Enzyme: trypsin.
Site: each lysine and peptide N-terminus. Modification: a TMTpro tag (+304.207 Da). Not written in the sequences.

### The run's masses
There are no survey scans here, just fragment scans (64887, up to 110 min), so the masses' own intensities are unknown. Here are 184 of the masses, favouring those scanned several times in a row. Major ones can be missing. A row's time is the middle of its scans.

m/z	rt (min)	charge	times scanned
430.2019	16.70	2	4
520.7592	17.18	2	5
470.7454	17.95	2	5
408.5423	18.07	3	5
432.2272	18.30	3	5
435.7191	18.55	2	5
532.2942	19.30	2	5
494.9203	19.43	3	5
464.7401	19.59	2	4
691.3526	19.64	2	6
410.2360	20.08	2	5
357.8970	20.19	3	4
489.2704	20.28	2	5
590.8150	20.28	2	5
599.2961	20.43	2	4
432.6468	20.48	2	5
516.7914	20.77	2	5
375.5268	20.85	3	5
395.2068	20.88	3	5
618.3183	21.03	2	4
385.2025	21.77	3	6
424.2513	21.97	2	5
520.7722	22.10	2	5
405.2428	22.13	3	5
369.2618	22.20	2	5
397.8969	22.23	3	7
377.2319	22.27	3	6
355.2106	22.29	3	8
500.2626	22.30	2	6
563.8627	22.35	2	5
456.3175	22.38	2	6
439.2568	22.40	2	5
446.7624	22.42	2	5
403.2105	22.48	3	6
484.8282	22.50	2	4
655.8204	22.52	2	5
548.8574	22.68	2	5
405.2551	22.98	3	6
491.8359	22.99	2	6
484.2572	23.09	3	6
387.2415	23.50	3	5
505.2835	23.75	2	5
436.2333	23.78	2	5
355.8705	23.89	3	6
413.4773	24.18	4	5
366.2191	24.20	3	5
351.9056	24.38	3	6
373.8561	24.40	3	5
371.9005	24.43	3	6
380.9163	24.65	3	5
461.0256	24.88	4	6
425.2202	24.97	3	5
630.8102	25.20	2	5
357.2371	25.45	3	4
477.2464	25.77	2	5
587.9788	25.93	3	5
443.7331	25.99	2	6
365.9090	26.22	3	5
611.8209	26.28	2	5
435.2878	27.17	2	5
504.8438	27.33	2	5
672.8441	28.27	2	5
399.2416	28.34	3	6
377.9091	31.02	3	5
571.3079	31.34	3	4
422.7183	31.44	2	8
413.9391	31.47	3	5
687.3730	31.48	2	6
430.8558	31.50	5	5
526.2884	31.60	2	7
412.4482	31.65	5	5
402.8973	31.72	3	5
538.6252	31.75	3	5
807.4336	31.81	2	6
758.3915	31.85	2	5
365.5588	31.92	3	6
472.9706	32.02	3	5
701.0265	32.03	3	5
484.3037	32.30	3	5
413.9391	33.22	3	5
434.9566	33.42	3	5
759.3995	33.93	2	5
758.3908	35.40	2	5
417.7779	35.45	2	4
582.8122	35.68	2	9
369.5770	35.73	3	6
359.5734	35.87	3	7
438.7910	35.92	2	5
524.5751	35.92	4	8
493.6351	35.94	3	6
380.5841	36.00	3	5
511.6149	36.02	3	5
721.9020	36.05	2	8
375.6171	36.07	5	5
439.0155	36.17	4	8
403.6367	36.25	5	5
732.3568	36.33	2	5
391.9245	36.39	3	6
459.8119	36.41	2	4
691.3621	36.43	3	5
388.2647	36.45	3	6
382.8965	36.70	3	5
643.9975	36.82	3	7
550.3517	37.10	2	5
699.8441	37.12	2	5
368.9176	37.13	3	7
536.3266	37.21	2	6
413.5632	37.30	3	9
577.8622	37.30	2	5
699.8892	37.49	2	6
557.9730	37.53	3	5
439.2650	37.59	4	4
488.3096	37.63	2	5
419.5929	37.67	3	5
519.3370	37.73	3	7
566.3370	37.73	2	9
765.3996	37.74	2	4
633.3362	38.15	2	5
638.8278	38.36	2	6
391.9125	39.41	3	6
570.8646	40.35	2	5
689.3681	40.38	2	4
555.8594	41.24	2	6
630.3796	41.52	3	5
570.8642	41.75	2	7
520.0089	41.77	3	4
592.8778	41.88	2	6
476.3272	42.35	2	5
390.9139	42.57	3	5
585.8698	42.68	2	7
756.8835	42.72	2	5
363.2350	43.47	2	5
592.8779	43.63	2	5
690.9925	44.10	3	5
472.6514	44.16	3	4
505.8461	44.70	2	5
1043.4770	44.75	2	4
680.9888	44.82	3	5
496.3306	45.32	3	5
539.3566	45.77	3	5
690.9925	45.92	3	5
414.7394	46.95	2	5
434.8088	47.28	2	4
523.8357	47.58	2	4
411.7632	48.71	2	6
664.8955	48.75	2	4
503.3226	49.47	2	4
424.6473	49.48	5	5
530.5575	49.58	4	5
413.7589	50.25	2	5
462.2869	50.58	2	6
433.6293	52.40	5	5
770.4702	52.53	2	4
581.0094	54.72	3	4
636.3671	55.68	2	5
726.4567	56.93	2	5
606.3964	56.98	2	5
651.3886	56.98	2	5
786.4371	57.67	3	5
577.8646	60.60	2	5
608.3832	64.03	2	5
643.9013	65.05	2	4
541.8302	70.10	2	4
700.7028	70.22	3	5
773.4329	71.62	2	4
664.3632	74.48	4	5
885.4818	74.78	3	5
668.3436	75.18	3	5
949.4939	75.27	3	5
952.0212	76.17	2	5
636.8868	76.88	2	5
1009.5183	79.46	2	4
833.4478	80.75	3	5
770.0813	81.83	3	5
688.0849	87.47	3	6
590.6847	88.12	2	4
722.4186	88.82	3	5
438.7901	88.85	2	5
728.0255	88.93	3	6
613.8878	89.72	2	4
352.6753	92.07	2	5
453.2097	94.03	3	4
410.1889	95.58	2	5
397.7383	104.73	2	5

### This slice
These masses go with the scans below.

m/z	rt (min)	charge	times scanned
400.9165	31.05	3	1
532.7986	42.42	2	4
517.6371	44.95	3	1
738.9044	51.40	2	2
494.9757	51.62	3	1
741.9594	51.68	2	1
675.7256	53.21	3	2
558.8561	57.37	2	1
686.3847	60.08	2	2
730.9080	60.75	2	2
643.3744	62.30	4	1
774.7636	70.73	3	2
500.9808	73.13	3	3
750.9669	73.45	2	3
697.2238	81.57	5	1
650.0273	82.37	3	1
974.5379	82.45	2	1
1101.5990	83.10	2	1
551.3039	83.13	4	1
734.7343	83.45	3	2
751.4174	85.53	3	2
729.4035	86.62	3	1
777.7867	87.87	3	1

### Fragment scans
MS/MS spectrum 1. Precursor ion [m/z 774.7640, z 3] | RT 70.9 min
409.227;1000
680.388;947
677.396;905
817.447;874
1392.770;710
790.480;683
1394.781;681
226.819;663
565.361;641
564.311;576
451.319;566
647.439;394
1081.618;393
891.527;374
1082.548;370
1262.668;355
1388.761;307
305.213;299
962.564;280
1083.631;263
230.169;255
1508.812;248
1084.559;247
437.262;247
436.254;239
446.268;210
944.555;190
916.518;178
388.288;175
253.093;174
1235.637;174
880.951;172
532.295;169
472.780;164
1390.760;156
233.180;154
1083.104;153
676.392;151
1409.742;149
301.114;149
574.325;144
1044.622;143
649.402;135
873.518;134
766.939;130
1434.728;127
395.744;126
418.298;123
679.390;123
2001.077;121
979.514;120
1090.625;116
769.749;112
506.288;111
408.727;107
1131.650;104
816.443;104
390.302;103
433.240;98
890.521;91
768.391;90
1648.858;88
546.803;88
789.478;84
Peak identities: 305.213 whole tag, 436.254 b1, 451.319 y1, 564.311 b2, 649.402 a3, 677.396 b3, 790.480 b4, 873.518 b5-H2O, 891.527 b5, 944.555 b6-H2O, 962.564 b6, 1090.625 b7
Leading candidate: MQILTAQGEFVHDPK
Estimated probability: 0.99
Runners-up: none

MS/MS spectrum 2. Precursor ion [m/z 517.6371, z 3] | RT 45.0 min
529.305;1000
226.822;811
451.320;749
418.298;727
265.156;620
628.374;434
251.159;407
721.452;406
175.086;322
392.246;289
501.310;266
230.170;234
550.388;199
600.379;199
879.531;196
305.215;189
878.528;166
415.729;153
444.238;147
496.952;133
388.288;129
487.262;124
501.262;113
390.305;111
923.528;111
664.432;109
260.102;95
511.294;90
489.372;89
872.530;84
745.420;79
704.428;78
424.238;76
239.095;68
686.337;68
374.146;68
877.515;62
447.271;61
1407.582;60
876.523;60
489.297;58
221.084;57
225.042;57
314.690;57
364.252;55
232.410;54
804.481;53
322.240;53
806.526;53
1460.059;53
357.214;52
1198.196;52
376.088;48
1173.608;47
Peak identities: 260.102 int W[+15.9949]G, 265.156 b2^2, 305.215 whole tag, 314.690 b3^2, 364.252 a1, 374.146 int W[+15.9949]GN, 392.246 b1, 415.729 b4^2, 444.238 b5^2, 451.320 y1, 501.262 b6^2, 501.310 a2, 511.294 b2-H2O, 529.305 b2, 550.388 y2, 600.379 a3, 628.374 b3, 664.432 y3, 704.428 y4-NH3, 721.452 y4, 923.528 y5
Leading candidate: SHVW[+15.9949]GNVK
Estimated probability: 0.90
Runners-up: none

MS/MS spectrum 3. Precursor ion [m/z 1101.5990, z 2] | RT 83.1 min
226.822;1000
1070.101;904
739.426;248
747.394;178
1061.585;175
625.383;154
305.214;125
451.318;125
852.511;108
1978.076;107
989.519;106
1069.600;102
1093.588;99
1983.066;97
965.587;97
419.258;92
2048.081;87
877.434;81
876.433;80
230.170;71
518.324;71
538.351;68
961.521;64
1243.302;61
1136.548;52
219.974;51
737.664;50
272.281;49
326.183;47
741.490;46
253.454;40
Peak identities: 305.214 whole tag, 419.258 b1, 451.318 y1, 518.324 b2, 538.351 y2, 625.383 y3, 739.426 y4, 747.394 b4, 852.511 y5, 876.433 b5, 877.434 b5 M+1, 961.521 a6, 965.587 y6, 989.519 b6, 1069.600 precursor-CH4SO^2, 1136.548 b7
Leading candidate: NVNDELM[+15.9949]TLLNSSK
Estimated probability: 0.99
Runners-up: none

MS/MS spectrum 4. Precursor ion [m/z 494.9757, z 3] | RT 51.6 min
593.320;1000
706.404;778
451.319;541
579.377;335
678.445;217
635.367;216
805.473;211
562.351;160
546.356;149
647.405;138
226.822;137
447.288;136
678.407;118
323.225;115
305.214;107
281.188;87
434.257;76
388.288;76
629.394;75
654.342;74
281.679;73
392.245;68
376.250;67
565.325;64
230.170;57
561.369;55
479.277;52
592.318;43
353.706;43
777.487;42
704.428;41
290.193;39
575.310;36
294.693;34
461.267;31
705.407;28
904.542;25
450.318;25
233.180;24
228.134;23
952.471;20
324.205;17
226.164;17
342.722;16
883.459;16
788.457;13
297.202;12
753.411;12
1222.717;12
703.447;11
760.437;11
Peak identities: 226.164 y1^2, 228.134 int NL, 281.679 y2-NH3^2, 290.193 y2^2, 305.214 whole tag, 392.245 b1, 451.319 y1, 461.267 b2-H2O, 479.277 b2, 561.369 y2-H2O, 562.351 y2-NH3, 565.325 a3, 575.310 b3-H2O, 579.377 y2, 593.320 b3, 678.407 a4, 678.445 y3, 706.404 b4, 805.473 b5, 904.542 b6
Leading candidate: SSNLVVQK
Estimated probability: 0.99
Runners-up: none

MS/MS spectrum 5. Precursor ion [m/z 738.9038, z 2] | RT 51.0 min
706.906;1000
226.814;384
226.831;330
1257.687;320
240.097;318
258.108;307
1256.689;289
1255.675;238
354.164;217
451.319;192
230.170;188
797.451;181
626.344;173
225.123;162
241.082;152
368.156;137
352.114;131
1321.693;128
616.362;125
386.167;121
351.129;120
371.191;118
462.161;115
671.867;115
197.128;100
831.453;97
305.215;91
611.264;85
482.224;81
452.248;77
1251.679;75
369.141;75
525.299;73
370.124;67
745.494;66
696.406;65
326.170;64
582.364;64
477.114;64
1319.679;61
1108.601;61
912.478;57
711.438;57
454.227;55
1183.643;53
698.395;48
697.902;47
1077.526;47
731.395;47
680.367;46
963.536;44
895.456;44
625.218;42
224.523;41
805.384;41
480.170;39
Peak identities: 305.215 whole tag, 451.319 y1, 452.248 b1, 582.364 y2, 616.362 b3-CH4SO, 680.367 b3, 696.406 y3, 706.906 precursor-CH4SO^2, 797.451 y4, 831.453 b5-CH4SO, 895.456 b5, 912.478 y5
Leading candidate: M[+15.9949]LDTNMK
Estimated probability: 0.90
Runners-up: none

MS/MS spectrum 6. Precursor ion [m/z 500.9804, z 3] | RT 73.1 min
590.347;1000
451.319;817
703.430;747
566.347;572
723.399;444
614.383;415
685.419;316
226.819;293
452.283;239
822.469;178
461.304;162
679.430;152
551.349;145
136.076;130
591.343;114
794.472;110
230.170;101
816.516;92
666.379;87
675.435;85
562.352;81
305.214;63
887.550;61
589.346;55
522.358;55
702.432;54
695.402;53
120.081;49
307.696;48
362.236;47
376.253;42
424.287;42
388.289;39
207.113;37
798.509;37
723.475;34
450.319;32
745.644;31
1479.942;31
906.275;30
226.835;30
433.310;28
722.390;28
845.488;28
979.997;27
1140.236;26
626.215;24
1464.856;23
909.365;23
Peak identities: 136.076 imm(Y), 305.214 whole tag, 307.696 y2^2, 362.236 b1, 433.310 a2, 451.319 y1, 461.304 b2, 562.352 a3, 590.347 b3, 614.383 y2, 675.435 a4, 685.419 y3, 703.430 b4, 798.509 y4, 816.516 b5, 887.550 b6
Leading candidate: GVEILAYK
Estimated probability: 0.99
Runners-up: none

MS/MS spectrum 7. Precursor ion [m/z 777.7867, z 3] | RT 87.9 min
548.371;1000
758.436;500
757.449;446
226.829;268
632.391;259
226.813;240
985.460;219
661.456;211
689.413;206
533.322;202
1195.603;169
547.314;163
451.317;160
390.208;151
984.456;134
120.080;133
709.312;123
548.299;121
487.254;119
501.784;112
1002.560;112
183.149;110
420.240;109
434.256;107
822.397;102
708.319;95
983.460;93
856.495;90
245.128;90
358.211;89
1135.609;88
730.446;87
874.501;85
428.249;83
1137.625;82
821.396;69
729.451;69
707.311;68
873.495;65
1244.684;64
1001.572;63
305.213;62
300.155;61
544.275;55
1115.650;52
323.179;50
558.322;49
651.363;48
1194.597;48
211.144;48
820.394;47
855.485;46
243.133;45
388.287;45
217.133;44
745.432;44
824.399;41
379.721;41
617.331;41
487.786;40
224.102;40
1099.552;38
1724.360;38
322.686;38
Peak identities: 120.080 imm(F), 300.155 int LEG, 305.213 whole tag, 358.211 int LPF, 420.240 b1, 451.317 y1, 487.254 int PFLE, 544.275 int PFLEG, 548.299 b2, 548.371 y2, 661.456 y3, 730.446 a4, 758.436 b4, 855.485 b5, 1002.560 b6, 1115.650 b7, 1244.684 b8
Leading candidate: N[+0.9840]QPLPFLEGAGQIIPK
Estimated probability: 0.98
Runners-up: none

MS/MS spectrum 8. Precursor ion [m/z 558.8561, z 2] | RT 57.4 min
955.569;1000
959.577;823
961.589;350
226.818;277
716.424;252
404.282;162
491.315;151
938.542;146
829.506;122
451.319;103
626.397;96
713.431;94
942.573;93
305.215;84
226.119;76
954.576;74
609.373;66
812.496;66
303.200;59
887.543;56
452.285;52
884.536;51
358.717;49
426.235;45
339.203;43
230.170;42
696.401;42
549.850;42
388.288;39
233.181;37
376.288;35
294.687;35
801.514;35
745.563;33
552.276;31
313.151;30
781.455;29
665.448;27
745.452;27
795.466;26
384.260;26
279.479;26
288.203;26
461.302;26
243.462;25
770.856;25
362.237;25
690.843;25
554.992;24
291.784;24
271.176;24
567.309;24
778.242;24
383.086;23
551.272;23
Peak identities: 271.176 y2-NH3, 288.203 y2, 305.215 whole tag, 313.151 int SPQ, 339.203 int PQL, 376.288 a1, 384.260 y3-NH3, 404.282 b1, 426.235 int SPQL, 452.285 int PQLL, 491.315 b2, 549.850 precursor-H2O^2, 609.373 y5-NH3, 626.397 y5, 696.401 y6-NH3, 713.431 y6, 716.424 b4, 801.514 a5, 829.506 b5
Leading candidate: VSPQLLR
Estimated probability: 0.85
Runners-up: none

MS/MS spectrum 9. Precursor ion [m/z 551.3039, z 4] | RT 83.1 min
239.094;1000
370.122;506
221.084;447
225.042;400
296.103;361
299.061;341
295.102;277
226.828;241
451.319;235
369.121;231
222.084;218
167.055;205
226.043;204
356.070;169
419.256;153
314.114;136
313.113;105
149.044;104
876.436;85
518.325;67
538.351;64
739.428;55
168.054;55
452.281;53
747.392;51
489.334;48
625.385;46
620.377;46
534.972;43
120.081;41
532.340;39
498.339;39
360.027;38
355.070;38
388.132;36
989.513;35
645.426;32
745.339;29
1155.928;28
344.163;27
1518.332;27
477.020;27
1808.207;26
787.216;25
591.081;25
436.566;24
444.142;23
The same neutral mass as scan 3, at another charge and at about the same time. The peaks in common include scan 3's b2, b4, b5, b6, y1, y2, y3 and y4.
Peak identities: 419.256 b1, 451.319 y1, 518.325 b2, 538.351 y2, 625.385 y3, 739.428 y4, 747.392 b4, 876.436 b5, 989.513 b6
Leading candidate: NVNDELM[+15.9949]TLLNSSK
Estimated probability: 0.90
Runners-up: none

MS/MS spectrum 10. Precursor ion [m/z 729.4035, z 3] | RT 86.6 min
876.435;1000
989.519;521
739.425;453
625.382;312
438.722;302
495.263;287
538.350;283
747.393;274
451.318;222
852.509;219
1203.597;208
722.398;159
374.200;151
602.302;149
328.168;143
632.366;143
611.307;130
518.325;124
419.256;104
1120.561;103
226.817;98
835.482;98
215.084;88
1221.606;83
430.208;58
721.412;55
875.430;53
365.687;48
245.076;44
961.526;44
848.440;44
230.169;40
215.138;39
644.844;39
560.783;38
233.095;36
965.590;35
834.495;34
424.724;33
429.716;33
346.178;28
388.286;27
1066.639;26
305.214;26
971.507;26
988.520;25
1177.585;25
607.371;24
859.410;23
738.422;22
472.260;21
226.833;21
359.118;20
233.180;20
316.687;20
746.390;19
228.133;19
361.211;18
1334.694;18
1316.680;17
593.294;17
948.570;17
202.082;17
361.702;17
Compared with scan 3, the neutral mass is about 15.99 Da lighter. Shared peaks include scan 3's b5, b6, y1, y2, y3, y4, y5 and y6. Shifted by that mass: that scan's b7 to 1120.561.
Peak identities: 202.082 int NS, 215.084 int MT-H2O, 215.138 int TL, 228.133 int LN, 233.095 int MT, 245.076 int DE, 305.214 whole tag, 328.168 int LMT-H2O, 346.178 int LMT, 359.118 int NDE, 361.211 y4-H2O^2, 361.702 y4-NH3^2, 419.256 b1, 451.318 y1, 518.325 b2, 538.350 y2, 607.371 y3-H2O, 625.382 y3, 632.366 b3, 721.412 y4-H2O, 722.398 y4-NH3, 739.425 y4, 747.393 b4, 834.495 y5-H2O, 835.482 y5-NH3, 848.440 a5, 852.509 y5, 859.410 b5-NH3, 876.435 b5, 948.570 y6-NH3, 961.526 a6, 965.590 y6, 971.507 b6-H2O, 989.519 b6, 1066.639 y7, 1120.561 b7, 1203.597 b8-H2O, 1221.606 b8, 1316.680 b9-H2O, 1334.694 b9
Leading candidate: NVNDELMTLLNSSK
Estimated probability: 0.99
Runners-up: none

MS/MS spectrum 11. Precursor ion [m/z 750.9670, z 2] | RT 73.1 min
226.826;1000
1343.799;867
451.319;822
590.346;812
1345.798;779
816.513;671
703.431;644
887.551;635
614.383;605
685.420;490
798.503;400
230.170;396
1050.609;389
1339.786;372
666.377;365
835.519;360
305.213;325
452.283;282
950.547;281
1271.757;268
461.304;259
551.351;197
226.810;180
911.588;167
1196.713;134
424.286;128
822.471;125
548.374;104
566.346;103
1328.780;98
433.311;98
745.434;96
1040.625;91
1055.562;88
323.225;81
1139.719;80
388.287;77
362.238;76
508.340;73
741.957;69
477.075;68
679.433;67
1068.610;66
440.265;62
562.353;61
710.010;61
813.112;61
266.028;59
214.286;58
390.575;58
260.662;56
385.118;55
Same neutral mass as scan 6, in a different charge state and at about the same time. Recurring here: scan 6's b3, b4, b5, b6, y1, y2, y3 and y4.
Peak identities: 305.213 whole tag, 362.238 b1, 433.311 a2, 451.319 y1, 461.304 b2, 562.353 a3, 590.346 b3, 614.383 y2, 685.420 y3, 703.431 b4, 741.957 precursor-H2O^2, 798.503 y4, 816.513 b5, 887.551 b6, 911.588 y5, 1040.625 y6, 1050.609 b7
Leading candidate: GVEILAYK
Estimated probability: 0.99
Runners-up: none

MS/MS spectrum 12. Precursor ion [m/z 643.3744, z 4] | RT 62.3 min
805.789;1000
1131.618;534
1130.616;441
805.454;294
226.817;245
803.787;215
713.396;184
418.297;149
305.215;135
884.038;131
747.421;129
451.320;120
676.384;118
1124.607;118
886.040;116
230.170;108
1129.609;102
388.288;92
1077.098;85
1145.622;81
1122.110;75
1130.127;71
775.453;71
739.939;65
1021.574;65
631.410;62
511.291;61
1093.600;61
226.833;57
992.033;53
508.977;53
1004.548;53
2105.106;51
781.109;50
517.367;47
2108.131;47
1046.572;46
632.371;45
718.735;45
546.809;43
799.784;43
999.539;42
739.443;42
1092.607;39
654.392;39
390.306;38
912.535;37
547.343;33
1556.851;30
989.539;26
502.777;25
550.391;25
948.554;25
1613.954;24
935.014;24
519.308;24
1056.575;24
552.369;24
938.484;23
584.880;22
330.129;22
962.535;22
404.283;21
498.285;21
Peak identities: 305.215 whole tag, 330.129 int EEA, 390.306 a1, 418.297 b1, 451.320 y1, 502.777 y6-NH3^2, 508.977 y8^3, 511.291 y6^2, 546.809 y7^2, 547.343 b2, 632.371 y12^3, 676.384 b3, 739.939 b8^2, 747.421 b4, 775.453 b9^2, 912.535 y11^2, 1004.548 y6-NH3, 1021.574 y6, 1046.572 b7, 1077.098 y14^2, 1092.607 y7
Leading candidate: IEEALGEKAPYN[-17.0265]GRK
Estimated probability: 0.65
Runners-up: none

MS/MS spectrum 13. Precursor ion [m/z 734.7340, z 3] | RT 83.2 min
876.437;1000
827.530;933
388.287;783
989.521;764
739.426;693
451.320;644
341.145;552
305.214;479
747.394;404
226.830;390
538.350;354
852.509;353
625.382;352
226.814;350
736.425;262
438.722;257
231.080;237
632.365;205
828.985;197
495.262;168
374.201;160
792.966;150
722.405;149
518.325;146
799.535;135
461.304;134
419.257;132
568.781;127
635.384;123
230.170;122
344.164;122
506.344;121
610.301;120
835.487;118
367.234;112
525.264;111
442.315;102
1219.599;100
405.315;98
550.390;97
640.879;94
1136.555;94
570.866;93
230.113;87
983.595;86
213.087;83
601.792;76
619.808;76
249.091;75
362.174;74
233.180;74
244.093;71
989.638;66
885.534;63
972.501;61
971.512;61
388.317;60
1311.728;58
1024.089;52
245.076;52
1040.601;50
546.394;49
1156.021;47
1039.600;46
Same neutral mass as scan 3, at another charge and at about the same time. The peaks in common include scan 3's b5, b6, b7, y1, y2, y3, y4 and y5.
Peak identities: 231.080 int M[+15.9949]T-H2O, 245.076 int DE, 249.091 int M[+15.9949]T, 305.214 whole tag, 344.164 int LM[+15.9949]T-H2O, 362.174 int LM[+15.9949]T, 419.257 b1, 451.320 y1, 518.325 b2, 538.350 y2, 625.382 y3, 632.365 b3, 722.405 y4-NH3, 739.426 y4, 747.394 b4, 835.487 y5-NH3, 852.509 y5, 876.437 b5, 971.512 b6-H2O, 972.501 b6-NH3, 989.521 b6, 1136.555 b7, 1219.599 b8-H2O
Leading candidate: NVNDELM[+15.9949]TLLNSSK
Estimated probability: 0.99
Runners-up: none

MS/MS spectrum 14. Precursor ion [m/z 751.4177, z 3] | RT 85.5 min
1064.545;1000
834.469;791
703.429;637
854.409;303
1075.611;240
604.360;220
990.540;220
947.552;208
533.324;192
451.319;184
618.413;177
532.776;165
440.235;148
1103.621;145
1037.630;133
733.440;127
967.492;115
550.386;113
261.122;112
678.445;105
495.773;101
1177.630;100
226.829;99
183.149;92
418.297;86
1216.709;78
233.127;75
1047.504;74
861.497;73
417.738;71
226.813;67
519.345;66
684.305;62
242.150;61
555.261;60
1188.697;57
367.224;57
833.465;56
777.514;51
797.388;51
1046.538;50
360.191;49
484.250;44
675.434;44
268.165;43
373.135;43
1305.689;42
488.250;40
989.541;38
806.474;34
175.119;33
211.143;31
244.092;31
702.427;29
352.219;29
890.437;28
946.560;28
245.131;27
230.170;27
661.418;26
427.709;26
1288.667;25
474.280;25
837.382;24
Peak identities: 175.119 y1, 183.149 int IP-CO, 211.143 int IP, 242.150 int IQ, 244.092 int DQ, 245.131 int MI, 268.165 int PIG, 373.135 int EDQ, 418.297 b1, 427.709 y7^2, 440.235 y3, 484.250 y8^2, 532.776 y9^2, 533.324 b2, 555.261 y4, 604.360 b3, 675.434 a4, 684.305 y5, 703.429 b4, 797.388 y6, 806.474 a5, 834.469 b5, 837.382 y7-NH3, 854.409 y7, 947.552 b6, 967.492 y8, 1046.538 y9-H2O, 1064.545 y9, 1075.611 b7, 1177.630 y10, 1188.697 b8, 1288.667 y11-NH3, 1305.689 y11
Leading candidate: LN[+0.9840]AVMIQIPIGLEDQHR
Estimated probability: 0.99
Runners-up: none

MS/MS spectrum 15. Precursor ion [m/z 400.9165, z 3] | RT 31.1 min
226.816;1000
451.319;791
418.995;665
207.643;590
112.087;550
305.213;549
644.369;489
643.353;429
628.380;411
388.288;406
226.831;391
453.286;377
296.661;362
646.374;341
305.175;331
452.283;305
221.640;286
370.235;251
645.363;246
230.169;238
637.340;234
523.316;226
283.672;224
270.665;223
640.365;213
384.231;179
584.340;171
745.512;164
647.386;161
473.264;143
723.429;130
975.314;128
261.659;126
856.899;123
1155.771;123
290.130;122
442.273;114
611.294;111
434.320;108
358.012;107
Peak identities: no ion series assigned
Leading candidate: no confident match

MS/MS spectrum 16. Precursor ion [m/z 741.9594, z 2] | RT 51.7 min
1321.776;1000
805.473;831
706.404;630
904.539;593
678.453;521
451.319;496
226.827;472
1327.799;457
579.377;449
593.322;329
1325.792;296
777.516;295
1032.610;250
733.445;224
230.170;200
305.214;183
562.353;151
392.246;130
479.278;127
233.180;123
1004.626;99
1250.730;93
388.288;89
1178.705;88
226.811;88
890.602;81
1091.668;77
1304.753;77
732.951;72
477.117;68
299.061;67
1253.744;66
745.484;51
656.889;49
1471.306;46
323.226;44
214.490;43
Same neutral mass as scan 4, in a different charge state and at about the same time. Shared peaks include scan 4's b2, b3, b4, b5, b6, y1, y2 and y3.
Peak identities: 305.214 whole tag, 392.246 b1, 451.319 y1, 479.278 b2, 562.353 y2-NH3, 579.377 y2, 593.322 b3, 678.453 y3, 706.404 b4, 732.951 precursor-H2O^2, 733.445 precursor-NH3^2, 777.516 y4, 805.473 b5, 890.602 y5, 904.539 b6, 1032.610 b7, 1091.668 y7
Leading candidate: SSNLVVQK
Estimated probability: 0.99
Runners-up: none

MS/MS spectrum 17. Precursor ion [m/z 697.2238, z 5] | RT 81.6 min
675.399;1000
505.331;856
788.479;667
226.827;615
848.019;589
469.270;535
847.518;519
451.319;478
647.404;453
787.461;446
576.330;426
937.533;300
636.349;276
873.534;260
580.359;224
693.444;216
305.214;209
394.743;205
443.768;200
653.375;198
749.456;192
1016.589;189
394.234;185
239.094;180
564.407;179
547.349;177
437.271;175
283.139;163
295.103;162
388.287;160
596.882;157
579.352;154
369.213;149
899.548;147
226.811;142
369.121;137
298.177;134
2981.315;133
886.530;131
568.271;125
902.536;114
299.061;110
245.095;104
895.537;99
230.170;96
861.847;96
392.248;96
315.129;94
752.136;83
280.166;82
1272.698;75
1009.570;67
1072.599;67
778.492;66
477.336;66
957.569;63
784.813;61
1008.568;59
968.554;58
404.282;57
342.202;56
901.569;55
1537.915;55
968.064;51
Peak identities: no ion series assigned
Leading candidate: no confident match

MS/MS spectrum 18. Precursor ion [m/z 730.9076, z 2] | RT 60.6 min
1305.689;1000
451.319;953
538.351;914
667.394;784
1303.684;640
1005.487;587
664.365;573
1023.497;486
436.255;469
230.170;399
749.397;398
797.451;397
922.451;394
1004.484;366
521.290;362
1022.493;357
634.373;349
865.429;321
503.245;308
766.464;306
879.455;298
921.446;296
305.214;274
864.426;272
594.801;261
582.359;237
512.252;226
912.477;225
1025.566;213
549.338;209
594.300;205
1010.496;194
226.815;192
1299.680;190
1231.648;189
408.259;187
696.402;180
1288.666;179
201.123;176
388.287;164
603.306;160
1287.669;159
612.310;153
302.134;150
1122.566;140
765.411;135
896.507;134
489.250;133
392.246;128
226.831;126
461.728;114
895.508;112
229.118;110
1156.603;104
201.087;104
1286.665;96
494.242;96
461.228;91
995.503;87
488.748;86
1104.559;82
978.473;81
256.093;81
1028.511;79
Compared with scan 5, this peptide measures about 15.99 Da lighter. The peaks in common include scan 5's y1, y2, y3, y4 and y5. Moved by the same mass: that scan's b1 to 436.255, b3 to 664.365, b5 to 879.455.
Peak identities: 305.214 whole tag, 408.259 a1, 436.255 b1, 451.319 y1, 549.338 b2, 582.359 y2, 664.365 b3, 696.402 y3, 765.411 b4, 797.451 y4, 879.455 b5, 912.477 y5, 1010.496 b6, 1025.566 y6
Leading candidate: MLDTNMK
Estimated probability: 0.99
Runners-up: none

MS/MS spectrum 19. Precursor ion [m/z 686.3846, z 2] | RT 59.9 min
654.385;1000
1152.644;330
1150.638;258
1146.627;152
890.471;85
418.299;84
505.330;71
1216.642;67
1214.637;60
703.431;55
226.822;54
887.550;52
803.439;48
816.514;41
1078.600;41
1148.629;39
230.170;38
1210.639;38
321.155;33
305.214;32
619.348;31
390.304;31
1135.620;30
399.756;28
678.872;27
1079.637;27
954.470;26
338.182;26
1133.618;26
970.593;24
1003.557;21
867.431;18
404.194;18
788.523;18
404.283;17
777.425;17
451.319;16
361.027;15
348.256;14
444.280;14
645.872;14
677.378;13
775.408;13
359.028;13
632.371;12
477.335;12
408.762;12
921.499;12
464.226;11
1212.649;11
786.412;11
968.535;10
Peak identities: 305.214 whole tag, 321.155 y2-NH3, 338.182 y2, 390.304 a1, 418.299 b1, 477.335 a2, 505.330 b2, 654.385 precursor-CH4SO^2, 677.378 precursor-H2O^2, 703.431 b4, 788.523 a5, 803.439 y7-CH4SO, 816.514 b5, 867.431 y7, 887.550 b6, 890.471 y8-CH4SO, 954.470 y8, 970.593 b7-CH4SO
Leading candidate: LSPTLAM[+15.9949]YR
Estimated probability: 0.90
Runners-up: none

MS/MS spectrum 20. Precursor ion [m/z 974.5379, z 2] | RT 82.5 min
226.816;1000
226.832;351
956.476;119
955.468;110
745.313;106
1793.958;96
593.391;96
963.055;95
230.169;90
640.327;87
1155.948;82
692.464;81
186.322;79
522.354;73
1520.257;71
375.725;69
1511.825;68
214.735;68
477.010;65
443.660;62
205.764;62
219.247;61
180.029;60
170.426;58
Peak identities: 522.354 y2, 593.391 y3, 640.327 b3, 692.464 y4, 955.468 b6, 956.476 b6 M+1
Leading candidate: GYDLSDVMAVAAK
Estimated probability: 0.90
Runners-up: none

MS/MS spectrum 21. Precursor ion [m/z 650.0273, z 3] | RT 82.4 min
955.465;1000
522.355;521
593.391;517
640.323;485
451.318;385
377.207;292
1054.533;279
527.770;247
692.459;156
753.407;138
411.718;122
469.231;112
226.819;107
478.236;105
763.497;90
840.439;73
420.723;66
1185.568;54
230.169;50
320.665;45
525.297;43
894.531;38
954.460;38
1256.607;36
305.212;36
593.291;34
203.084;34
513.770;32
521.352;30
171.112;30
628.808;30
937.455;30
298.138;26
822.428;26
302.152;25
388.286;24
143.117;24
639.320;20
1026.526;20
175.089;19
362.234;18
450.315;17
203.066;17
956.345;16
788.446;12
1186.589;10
The same neutral mass as scan 20, at another charge and at about the same time. The peaks in common include that scan's b3, b6, y2, y3 and y4.
Peak identities: 143.117 int AV-CO, 171.112 int AV, 175.089 int MA-CO, 203.066 int SD, 203.084 int MA, 302.152 int VMA, 305.212 whole tag, 362.234 b1, 451.318 y1, 522.355 y2, 525.297 b2, 593.391 y3, 640.323 b3, 692.459 y4, 753.407 b4, 763.497 y5, 822.428 b5-H2O, 840.439 b5, 894.531 y6, 937.455 b6-H2O, 955.465 b6, 1054.533 b7, 1185.568 b8, 1256.607 b9
Leading candidate: GYDLSDVMAVAAK
Estimated probability: 0.99
Runners-up: none

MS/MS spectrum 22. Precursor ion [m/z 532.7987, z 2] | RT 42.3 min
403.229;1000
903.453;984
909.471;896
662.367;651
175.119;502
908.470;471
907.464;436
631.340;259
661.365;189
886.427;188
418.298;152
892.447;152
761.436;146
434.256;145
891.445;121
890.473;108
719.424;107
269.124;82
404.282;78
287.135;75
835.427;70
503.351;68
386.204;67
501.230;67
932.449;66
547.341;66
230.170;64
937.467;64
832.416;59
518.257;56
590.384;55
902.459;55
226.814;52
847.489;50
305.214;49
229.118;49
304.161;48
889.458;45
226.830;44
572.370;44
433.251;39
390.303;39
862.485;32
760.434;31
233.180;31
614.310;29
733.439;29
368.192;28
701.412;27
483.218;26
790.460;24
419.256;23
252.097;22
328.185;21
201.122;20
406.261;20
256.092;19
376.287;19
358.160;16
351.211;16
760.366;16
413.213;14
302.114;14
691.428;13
Peak identities: no ion series assigned
Leading candidate: no peptide assigned

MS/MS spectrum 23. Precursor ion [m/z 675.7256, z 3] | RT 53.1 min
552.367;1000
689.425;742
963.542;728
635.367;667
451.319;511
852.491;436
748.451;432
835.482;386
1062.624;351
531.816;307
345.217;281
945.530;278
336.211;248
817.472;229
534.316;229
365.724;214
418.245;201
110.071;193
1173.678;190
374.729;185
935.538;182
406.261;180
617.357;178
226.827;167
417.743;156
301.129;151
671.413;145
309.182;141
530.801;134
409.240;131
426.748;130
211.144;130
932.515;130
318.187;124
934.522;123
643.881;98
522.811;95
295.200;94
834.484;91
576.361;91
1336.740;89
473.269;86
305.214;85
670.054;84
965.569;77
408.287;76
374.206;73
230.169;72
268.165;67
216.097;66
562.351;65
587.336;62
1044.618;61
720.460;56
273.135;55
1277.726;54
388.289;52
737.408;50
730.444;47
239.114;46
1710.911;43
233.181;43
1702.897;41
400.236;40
Peak identities: 110.071 imm(H), 211.144 int PL, 216.097 int SQ, 239.114 int HT, 273.135 int YH-CO, 301.129 int YH, 305.214 whole tag, 336.211 y3-H2O^2, 345.217 y3^2, 374.206 int PLY, 406.261 b1, 417.743 y4-H2O^2, 426.748 y4^2, 451.319 y1, 522.811 y6-H2O^2, 531.816 y6^2, 534.316 b2, 552.367 y2, 587.336 y7-NH3^2, 617.357 b3-H2O, 635.367 b3, 670.054 precursor-NH3^3, 671.413 y3-H2O, 689.425 y3, 720.460 a4, 730.444 b4-H2O, 737.408 b10^2, 748.451 b4, 817.472 b5-H2O, 834.484 y4-H2O, 835.482 b5, 852.491 y4, 945.530 b6-H2O, 963.542 b6, 965.569 y5, 1044.618 y6-H2O, 1062.624 y6, 1173.678 b8, 1277.726 y8, 1336.740 b9
Leading candidate: TQTLSQPLYHTK
Estimated probability: 0.99
Runners-up: none

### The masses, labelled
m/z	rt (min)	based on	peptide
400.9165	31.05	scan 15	unlabelled
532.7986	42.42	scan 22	unlabelled
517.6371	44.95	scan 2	SHVW[+15.9949]GNVK
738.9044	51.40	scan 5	M[+15.9949]LDTNMK
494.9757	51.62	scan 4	SSNLVVQK
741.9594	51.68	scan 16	SSNLVVQK
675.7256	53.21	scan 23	TQTLSQPLYHTK
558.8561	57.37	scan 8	VSPQLLR
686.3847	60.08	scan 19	LSPTLAM[+15.9949]YR
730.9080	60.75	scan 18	MLDTNMK
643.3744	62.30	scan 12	IEEALGEKAPYN[-17.0265]GRK (uncertain)
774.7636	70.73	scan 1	MQILTAQGEFVHDPK
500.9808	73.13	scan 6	GVEILAYK
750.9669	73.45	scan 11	GVEILAYK
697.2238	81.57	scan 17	unlabelled
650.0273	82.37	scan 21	GYDLSDVMAVAAK
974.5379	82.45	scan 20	GYDLSDVMAVAAK
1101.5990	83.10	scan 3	NVNDELM[+15.9949]TLLNSSK
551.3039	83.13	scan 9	NVNDELM[+15.9949]TLLNSSK
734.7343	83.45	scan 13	NVNDELM[+15.9949]TLLNSSK
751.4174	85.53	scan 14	LN[+0.9840]AVMIQIPIGLEDQHR
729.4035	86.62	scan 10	NVNDELMTLLNSSK
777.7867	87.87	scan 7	N[+0.9840]QPLPFLEGAGQIIPK